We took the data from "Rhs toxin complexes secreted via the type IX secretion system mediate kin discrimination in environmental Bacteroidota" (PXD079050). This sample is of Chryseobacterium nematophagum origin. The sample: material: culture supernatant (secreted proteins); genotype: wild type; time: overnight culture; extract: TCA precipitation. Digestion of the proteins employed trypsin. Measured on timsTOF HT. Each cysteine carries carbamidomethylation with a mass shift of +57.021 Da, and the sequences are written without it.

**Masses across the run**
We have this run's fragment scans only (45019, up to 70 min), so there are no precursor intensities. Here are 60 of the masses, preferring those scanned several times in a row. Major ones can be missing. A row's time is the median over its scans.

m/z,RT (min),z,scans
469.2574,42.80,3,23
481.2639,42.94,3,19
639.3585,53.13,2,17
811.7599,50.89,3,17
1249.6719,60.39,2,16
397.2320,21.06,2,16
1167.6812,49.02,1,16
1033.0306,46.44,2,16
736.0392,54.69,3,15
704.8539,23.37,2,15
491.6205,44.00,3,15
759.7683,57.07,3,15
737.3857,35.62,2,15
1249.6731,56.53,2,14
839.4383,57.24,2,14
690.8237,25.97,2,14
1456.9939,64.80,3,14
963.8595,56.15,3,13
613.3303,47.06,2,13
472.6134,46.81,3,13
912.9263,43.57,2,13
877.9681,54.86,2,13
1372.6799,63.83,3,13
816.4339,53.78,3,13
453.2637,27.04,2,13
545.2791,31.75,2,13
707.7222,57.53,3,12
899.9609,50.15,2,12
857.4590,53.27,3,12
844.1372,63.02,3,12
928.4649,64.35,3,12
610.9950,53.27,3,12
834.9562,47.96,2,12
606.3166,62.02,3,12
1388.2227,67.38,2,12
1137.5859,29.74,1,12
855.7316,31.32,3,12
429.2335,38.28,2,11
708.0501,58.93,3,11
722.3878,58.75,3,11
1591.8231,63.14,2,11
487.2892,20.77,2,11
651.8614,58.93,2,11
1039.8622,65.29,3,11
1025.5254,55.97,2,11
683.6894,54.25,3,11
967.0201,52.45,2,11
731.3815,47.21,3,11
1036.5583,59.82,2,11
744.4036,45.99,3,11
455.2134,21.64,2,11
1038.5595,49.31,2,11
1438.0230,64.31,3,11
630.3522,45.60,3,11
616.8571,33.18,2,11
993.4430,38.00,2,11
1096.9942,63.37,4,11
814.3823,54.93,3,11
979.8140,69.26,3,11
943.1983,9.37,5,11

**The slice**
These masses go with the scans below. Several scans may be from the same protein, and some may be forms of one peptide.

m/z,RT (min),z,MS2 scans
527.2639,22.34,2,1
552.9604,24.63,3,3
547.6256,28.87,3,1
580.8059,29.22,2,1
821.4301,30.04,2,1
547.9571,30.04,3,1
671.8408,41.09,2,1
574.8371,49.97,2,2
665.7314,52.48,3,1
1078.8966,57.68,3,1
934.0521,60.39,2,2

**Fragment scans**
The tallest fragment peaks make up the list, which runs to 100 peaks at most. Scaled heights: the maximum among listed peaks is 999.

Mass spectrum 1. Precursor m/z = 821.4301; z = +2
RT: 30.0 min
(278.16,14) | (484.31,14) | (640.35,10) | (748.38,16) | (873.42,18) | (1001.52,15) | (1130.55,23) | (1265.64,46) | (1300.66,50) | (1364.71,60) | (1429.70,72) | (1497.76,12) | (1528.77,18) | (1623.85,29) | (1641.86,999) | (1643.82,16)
Fragment annotation:
278.16  y2
748.38  b13++
873.42  y7
1001.52  y8
1130.55  y9
1265.64  b11
1300.66  y11
1364.71  b12
1429.70  y12
1528.77  y13
1641.86  parent
Match: LVEGIEKETHQ[+0.9840]VMK, good

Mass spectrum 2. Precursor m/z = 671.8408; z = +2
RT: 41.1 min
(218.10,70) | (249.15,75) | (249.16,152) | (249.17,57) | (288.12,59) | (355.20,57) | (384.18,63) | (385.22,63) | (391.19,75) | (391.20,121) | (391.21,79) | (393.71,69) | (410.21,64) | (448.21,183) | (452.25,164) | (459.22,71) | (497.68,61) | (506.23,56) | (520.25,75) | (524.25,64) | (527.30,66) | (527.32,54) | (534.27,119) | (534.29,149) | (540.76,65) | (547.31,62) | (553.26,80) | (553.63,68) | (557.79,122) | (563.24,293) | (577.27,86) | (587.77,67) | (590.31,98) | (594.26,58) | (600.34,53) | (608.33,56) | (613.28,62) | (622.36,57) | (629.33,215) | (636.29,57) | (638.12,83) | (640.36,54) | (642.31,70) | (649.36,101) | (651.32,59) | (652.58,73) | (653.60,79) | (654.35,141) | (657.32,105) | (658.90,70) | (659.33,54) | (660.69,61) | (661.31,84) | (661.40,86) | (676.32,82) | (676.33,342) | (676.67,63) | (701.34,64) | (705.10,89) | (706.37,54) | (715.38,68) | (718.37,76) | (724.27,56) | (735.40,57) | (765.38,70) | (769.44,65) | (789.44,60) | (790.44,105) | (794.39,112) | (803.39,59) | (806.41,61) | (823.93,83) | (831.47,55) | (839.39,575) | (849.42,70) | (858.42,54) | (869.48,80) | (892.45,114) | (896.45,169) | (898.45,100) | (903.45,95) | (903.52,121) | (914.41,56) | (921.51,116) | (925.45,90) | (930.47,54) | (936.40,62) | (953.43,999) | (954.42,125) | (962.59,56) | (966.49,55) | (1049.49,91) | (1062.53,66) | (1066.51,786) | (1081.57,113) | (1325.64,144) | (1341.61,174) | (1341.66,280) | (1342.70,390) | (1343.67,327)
Fragment annotation:
249.16  a2
391.20  int. LNY
448.21  y4
506.23  int. NYID
563.24  y5
590.31  y10++
676.33  y6
839.39  y7
936.40  y8-NH3
953.43  y8
1049.49  y9-NH3
1066.51  y9
Match: YILNYIDSDAR, firm

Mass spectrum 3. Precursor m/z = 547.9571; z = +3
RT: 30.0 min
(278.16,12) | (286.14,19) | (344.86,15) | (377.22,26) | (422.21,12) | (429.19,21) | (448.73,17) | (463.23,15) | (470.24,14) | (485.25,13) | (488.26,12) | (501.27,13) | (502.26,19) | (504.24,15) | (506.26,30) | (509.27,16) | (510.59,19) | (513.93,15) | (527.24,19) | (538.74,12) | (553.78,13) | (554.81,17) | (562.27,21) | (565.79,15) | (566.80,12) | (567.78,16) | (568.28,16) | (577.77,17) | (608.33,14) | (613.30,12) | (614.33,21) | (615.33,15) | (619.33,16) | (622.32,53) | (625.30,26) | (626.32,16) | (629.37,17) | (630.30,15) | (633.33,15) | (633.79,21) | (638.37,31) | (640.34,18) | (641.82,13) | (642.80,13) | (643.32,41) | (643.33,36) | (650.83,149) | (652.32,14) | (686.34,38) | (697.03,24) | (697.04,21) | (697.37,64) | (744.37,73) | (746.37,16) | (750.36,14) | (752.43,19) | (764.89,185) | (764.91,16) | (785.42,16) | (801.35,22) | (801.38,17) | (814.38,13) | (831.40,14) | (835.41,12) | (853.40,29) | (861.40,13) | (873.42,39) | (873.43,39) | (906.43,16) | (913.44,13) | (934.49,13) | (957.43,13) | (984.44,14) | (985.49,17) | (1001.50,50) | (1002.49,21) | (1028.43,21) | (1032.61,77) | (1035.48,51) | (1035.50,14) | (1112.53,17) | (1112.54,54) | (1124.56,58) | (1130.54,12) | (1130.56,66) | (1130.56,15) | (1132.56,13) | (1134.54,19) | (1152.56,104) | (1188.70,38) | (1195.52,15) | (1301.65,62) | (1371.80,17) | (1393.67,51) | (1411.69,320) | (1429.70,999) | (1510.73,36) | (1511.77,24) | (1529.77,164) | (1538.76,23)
Same neutral mass as scan 1, in a different charge state and at about the same time. Shared peaks include that scan's y2, y7, y8, y9 and y12.
Fragment annotation:
278.16  y2
286.14  int. VEG
377.22  y3
488.26  y4-H2O
501.27  y8++
506.26  y4
565.79  y9++
622.32  y10++
633.33  b11++
641.82  y11-H2O++
643.32  y5
650.83  y11++
744.37  y6
752.43  b7-NH3
764.89  y13++
873.42  y7
1001.50  y8
1112.54  y9-H2O
1130.56  y9
1411.69  y12-H2O
1429.70  y12
1511.77  y13-NH3
Match: LVEGIEKETHQ[+0.9840]VMK, firm

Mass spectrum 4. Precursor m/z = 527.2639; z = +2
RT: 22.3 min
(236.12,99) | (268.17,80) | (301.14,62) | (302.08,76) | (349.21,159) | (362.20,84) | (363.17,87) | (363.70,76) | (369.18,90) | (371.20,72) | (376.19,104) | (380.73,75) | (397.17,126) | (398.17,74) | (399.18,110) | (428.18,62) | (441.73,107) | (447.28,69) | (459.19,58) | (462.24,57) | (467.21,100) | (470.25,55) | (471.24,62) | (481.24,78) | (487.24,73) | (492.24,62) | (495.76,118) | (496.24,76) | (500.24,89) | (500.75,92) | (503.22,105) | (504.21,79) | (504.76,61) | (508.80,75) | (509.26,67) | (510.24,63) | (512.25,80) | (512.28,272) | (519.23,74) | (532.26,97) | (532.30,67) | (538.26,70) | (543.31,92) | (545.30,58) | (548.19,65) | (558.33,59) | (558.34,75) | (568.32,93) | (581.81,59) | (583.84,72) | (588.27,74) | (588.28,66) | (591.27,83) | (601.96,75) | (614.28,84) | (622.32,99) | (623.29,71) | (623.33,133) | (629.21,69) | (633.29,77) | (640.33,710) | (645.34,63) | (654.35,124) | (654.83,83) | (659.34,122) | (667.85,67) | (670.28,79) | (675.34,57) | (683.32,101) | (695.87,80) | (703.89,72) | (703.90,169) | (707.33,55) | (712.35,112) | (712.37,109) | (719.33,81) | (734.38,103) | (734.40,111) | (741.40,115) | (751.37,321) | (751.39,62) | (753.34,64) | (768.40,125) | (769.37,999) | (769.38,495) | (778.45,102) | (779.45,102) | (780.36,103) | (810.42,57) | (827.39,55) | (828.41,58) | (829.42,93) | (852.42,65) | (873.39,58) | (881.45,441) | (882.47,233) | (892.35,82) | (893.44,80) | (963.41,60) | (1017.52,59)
Fragment annotation:
349.21  y3
371.20  int. LEQ
376.19  y6-H2O++
397.17  b4-NH3
441.73  y7++
512.28  y4
622.32  y5-H2O
623.29  y5-NH3
640.33  y5
751.37  y6-H2O
769.38  y6
882.47  y7
Match: GNLEQYTTK, firm

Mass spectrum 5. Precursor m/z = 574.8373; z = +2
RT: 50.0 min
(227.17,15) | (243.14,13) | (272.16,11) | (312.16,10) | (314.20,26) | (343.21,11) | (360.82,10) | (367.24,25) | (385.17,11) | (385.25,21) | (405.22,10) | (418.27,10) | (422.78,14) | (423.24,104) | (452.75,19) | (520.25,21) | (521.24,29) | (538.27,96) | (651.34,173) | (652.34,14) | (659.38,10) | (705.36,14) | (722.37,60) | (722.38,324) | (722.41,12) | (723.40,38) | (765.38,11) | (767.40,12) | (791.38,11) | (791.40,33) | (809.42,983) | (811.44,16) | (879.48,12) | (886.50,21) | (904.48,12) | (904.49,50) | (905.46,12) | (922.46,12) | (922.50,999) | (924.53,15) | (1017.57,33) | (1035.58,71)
Fragment annotation:
227.17  b2
314.20  int. LLS
385.25  int. LLSA
405.22  y3-H2O
423.24  y3
452.75  y8-H2O++
520.25  y4-H2O
521.24  y4-NH3
538.27  y4
651.34  y5
705.36  y6-NH3
722.38  y6
791.40  y7-H2O
809.42  y7
904.49  y8-H2O
922.50  y8
1017.57  y9-H2O
1035.58  y9
Match: ILLSALDTFR, firm

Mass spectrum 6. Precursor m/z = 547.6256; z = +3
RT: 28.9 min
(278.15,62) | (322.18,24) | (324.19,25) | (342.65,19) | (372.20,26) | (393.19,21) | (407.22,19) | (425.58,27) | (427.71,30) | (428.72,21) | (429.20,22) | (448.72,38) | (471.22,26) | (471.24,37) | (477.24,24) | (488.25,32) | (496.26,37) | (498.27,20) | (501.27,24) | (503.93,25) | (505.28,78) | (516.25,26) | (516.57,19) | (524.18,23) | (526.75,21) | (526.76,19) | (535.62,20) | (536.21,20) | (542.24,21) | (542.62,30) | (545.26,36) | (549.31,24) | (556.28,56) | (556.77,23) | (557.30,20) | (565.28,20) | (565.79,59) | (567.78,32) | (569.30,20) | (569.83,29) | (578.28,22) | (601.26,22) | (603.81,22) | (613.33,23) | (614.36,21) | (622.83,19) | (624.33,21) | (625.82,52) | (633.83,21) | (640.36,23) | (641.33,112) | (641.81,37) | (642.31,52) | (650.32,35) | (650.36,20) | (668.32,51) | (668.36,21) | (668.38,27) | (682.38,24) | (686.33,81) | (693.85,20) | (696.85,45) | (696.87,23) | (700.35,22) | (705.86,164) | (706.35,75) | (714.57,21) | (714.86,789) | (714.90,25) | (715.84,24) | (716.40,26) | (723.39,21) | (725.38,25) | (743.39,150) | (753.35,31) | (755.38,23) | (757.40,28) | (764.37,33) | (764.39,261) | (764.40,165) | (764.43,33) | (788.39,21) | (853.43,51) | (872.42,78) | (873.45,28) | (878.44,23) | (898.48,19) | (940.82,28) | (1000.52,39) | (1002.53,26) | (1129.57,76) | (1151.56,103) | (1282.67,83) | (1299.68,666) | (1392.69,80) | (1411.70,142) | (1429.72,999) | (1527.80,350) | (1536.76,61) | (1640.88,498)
Against scan 1, the neutral mass is about 0.99 Da lighter. The peaks in common include that scan's y2. Moved by the same mass: that scan's y7 to 872.42, y8 to 1000.52, y9 to 1129.57, y11 to 1299.68, y13 to 1527.80.
Fragment annotation:
278.15  y2
324.19  b3-H2O
372.20  y6++
427.71  y7-H2O++
429.20  int. EGIE
488.25  y4-NH3
505.28  y4
556.28  y9-H2O++
556.77  y9-NH3++
565.28  y9++
613.33  y10-NH3++
624.33  b11-NH3++
641.33  y11-H2O++
682.38  b12++
705.86  y12-H2O++
706.35  y12-NH3++
714.86  y12++
725.38  y6-H2O
743.39  y6
755.38  y13-H2O++
764.39  y13++
872.42  y7
898.48  b8
1000.52  y8
1129.57  y9
1282.67  y11-NH3
1299.68  y11
1411.70  y12-NH3
1527.80  y13
Match: LVEGIEKETHQVMK, firm

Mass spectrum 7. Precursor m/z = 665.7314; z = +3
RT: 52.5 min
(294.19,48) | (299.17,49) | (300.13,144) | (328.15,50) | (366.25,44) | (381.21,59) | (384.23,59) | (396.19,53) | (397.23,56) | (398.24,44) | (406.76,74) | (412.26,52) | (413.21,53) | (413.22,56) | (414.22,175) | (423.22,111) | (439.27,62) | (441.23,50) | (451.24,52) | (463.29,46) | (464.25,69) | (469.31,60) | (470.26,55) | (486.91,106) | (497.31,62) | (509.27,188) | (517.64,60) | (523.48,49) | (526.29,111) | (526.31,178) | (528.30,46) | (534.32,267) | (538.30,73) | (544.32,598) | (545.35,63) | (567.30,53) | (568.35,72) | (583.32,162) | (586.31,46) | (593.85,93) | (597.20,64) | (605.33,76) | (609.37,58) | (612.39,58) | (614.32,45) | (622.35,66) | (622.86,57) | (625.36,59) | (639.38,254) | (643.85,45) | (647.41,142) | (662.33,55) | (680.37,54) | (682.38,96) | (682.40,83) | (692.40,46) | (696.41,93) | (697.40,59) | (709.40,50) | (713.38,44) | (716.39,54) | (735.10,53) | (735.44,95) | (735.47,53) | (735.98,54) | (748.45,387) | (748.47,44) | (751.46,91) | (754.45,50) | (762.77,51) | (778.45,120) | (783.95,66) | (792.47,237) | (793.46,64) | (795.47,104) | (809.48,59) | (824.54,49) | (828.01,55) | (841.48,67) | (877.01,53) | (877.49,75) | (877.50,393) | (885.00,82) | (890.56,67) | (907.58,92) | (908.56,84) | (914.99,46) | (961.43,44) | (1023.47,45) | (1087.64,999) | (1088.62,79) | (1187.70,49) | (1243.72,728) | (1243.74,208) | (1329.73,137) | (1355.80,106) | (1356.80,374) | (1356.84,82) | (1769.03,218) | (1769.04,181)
Fragment annotation:
299.17  int. INA
300.13  int. NAN
398.24  int. NILG
412.26  b4
413.22  int. INAN
441.23  int. PLET
463.29  y4
509.27  b5-NH3
526.29  b5
534.32  y5
544.32  y10++
593.85  y11++
622.35  b6-NH3
625.36  int. PLETIA
639.38  b6
647.41  y6
735.44  y14++
748.45  y7
783.95  y15-NH3++
792.47  y15++
809.48  b8
828.01  y16++
877.50  y8
885.00  y17++
890.56  b9-H2O
908.56  b9
1087.64  y10
1243.72  y12
1356.80  y13
1769.03  y17
Match: LINANILGVPLETIATSKK, firm

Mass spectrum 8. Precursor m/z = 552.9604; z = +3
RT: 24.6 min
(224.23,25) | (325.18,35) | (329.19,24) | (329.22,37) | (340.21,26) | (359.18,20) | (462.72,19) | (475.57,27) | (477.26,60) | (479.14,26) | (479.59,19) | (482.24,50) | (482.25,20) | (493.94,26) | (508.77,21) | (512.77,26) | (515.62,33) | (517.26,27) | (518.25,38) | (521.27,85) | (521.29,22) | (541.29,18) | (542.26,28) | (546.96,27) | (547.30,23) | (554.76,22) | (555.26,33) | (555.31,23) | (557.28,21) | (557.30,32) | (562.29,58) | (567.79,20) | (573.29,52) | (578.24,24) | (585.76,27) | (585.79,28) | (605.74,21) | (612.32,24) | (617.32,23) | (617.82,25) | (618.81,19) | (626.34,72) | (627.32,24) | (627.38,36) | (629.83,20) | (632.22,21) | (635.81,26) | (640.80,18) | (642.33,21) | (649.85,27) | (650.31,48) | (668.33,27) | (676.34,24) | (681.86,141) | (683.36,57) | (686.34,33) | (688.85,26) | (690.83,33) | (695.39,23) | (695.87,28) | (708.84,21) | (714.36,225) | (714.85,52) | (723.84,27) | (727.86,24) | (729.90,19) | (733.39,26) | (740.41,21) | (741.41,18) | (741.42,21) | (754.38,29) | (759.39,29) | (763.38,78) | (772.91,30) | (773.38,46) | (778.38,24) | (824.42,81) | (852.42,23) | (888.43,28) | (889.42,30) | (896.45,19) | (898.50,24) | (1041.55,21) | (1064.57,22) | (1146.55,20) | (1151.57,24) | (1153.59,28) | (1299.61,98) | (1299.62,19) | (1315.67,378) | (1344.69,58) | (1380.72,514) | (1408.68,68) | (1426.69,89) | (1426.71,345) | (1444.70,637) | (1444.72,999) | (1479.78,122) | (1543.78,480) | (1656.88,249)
Compared with scan 6, the neutral mass is about 16.00 Da heavier. Recurring here: that scan's b8. Moved by the same mass, divided by the ion's charge: scan 6's y4 to 521.27, y6 to 759.39, y7 to 888.43, y9++ to 573.29, y11 to 1315.67.
Fragment annotation:
482.24  y12+++
508.77  y8++
521.27  y4
541.29  y9-CH4SO++
546.96  parent-H2O+++
573.29  y9++
629.83  y10++
714.36  y12-NH3++
759.39  y6
763.38  y13-H2O++
888.43  y7
898.50  b8
1315.67  y11
1380.72  y12-CH4SO
1426.69  y12-H2O
1444.72  y12
1479.78  y13-CH4SO
1543.78  y13
Match: LVEGIEKETHQVM[+15.9949]K, firm

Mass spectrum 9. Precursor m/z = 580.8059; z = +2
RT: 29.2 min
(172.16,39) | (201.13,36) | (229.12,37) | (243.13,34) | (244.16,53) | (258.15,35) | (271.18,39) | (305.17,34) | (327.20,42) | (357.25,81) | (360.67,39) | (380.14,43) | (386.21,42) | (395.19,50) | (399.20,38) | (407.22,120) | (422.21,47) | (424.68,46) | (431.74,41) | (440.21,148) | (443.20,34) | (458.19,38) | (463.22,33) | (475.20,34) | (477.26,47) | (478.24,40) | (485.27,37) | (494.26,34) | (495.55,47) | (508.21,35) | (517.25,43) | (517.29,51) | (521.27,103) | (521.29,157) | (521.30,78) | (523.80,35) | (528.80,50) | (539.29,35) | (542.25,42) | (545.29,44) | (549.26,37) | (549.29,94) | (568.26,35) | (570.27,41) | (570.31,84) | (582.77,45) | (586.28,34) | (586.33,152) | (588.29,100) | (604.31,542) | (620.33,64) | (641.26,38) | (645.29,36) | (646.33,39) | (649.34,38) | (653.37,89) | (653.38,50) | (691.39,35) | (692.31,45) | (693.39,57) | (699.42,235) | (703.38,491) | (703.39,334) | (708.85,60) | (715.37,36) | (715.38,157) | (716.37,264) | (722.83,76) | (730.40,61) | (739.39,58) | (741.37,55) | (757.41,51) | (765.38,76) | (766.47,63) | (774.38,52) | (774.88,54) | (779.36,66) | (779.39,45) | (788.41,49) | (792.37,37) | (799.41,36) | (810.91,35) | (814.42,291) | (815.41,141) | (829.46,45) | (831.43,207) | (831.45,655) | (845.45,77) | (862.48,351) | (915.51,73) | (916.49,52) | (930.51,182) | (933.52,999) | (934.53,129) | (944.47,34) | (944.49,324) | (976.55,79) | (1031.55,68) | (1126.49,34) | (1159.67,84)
Fragment annotation:
244.16  y2
357.25  y3
407.22  y7-H2O++
440.21  b4-H2O
475.20  int. QVSC
517.29  y4
539.29  b5-H2O
604.31  y5
703.38  y6
814.42  y7-NH3
831.45  y7
930.51  y8
1031.55  y9
Match: ETVQVSCLPK, firm

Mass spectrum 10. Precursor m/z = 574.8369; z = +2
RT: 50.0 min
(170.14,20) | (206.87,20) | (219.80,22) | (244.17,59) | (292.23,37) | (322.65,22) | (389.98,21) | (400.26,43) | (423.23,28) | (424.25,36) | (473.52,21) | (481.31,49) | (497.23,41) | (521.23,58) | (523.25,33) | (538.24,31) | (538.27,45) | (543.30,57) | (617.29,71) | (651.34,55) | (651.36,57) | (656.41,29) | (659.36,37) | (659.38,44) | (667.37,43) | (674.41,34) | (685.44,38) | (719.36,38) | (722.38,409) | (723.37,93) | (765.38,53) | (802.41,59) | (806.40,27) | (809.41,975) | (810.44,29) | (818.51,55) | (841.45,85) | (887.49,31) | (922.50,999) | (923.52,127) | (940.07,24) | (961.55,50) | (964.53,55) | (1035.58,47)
The same precursor as scan 5 and at about the same time. Shared peaks include that scan's y3, y4, y5, y6, y7, y8 and y9.
Fragment annotation:
423.23  y3
521.23  y4-NH3
538.27  y4
651.34  y5
722.38  y6
809.41  y7
922.50  y8
1035.58  y9
Match: ILLSALDTFR, firm

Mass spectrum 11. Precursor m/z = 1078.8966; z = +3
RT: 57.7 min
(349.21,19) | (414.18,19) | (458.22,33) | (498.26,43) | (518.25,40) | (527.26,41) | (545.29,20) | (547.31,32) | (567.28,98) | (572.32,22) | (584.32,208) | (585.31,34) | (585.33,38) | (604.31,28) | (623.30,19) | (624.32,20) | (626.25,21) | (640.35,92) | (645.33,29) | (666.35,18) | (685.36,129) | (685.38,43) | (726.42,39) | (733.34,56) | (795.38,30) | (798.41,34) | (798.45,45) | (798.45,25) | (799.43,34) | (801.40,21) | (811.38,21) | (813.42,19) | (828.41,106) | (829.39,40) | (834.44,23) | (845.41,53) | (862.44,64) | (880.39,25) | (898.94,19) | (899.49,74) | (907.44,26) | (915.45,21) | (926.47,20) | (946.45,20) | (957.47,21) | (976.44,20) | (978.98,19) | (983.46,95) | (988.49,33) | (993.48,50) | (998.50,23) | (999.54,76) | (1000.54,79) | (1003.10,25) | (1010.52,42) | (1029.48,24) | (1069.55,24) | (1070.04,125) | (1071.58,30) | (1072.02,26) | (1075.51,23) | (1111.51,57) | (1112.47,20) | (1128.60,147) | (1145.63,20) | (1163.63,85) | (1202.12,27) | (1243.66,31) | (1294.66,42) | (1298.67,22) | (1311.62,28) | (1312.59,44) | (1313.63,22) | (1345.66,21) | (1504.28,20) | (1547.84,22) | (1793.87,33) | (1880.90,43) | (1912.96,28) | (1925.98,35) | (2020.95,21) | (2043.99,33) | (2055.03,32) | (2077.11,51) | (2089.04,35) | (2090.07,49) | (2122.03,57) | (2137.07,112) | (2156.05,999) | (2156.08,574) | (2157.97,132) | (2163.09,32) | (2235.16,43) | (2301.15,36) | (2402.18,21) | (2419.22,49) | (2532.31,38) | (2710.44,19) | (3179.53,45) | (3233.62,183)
Fragment annotation:
414.18  b4
527.26  b5
567.28  y6-NH3
584.32  y6
623.30  b6-NH3
640.35  b6
685.36  y7
726.42  y15++
798.41  b8
798.45  y8
899.49  y9
926.47  b9
1000.54  y10
1071.58  y11
1128.60  y12
1880.90  b17
2089.04  b19-H2O
2090.07  b19-NH3
2235.16  b21
2419.22  b23-H2O
2532.31  b24-H2O
Match: NNANLIGTQITTYTYDPLIGATTITPPSGAR, good
Looks chimeric with: TTVTDNTLSLQGMEVSMTTK, 2+, precursor 1079.03. Ions: y3 349.21, b5 518.25, y6 666.35, b7 733.34, y9 983.46, y10 1111.51, y12 1311.62

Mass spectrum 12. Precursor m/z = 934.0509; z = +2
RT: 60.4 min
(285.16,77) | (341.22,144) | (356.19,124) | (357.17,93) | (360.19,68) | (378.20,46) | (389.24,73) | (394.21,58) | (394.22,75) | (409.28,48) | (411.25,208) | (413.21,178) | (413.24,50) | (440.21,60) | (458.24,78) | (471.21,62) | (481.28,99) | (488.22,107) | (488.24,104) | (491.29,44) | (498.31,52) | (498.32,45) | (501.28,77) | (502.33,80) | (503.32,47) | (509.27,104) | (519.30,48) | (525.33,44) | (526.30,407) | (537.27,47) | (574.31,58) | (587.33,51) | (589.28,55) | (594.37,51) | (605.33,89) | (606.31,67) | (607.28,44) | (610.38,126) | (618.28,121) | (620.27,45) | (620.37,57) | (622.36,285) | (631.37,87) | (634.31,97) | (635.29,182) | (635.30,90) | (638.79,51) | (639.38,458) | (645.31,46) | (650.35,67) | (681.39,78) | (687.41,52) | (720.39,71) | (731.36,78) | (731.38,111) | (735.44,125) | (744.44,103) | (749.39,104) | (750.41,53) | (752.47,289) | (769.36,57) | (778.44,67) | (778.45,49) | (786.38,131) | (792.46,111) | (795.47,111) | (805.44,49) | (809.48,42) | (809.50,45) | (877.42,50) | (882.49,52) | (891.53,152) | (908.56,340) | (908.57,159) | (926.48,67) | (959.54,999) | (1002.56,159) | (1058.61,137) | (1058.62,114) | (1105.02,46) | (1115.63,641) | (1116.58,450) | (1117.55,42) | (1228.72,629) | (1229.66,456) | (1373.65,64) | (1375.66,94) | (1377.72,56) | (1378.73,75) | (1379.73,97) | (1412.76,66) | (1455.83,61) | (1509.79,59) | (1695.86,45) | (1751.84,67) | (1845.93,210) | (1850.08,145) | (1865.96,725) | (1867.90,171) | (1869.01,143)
Relative to scan 7, this peptide measures about 128.09 Da lighter. Recurring here: that scan's b5, b6, b8 and b9. Shifted by that mass: scan 7's y7 to 620.37 (y6 here), y10 to 959.54 (y9 here), y12 to 1115.63 (y11 here), y13 to 1228.72 (y12 here).
Fragment annotation:
341.22  b3
413.21  int. INAN
498.31  a5
509.27  b5-NH3
526.30  b5
620.37  y6
622.36  b6-NH3
639.38  b6
735.44  b7-NH3
752.47  b7
792.46  b8-NH3
809.48  b8
891.53  b9-NH3
908.56  b9
959.54  y9
1058.61  y10
1115.63  y11
1228.72  y12
1455.83  y14
Match: LINANILGVPLETIATSK, good

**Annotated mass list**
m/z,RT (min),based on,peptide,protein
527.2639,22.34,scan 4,GNLEQYTTK,RHS repeat protein (A0A3M7LE58)
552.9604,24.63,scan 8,LVEGIEKETHQVM[+15.9949]K,RidA family protein (A0A3M7TCN2)
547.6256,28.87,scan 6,LVEGIEKETHQVMK,RidA family protein (A0A3M7TCN2)
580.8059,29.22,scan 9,ETVQVSCLPK,RidA family protein (A0A3M7TCN2)
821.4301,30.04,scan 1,LVEGIEKETHQ[+0.9840]VMK,RidA family protein (A0A3M7TCN2)
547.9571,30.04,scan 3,LVEGIEKETHQ[+0.9840]VMK,RidA family protein (A0A3M7TCN2)
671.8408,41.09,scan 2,YILNYIDSDAR,RHS repeat protein (A0A3M7LE58)
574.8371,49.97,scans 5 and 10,ILLSALDTFR,RHS repeat protein (A0A3M7LE58)
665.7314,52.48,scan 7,LINANILGVPLETIATSKK,RHS repeat protein (A0A3M7LE58)
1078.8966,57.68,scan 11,NNANLIGTQITTYTYDPLIGATTITPPSGAR,RHS repeat protein (A0A3M7LE58)
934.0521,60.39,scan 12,LINANILGVPLETIATSK,RHS repeat protein (A0A3M7LE58)

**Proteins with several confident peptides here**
- Scans 1, 3, 6, 8 and 9: 2 peptides of RidA family protein (D1631_01585, A0A3M7TCN2). These scans cover residues 42-55 and 104-113 of its 126 residues.
- Scans 2, 4, 5, 7, 10, 11 and 12: 6 peptides of RHS repeat protein (D1632_02290, A0A3M7LE58). These scans cover residues 304-314, 591-609, 659-667 and 717-757 of its 788 residues.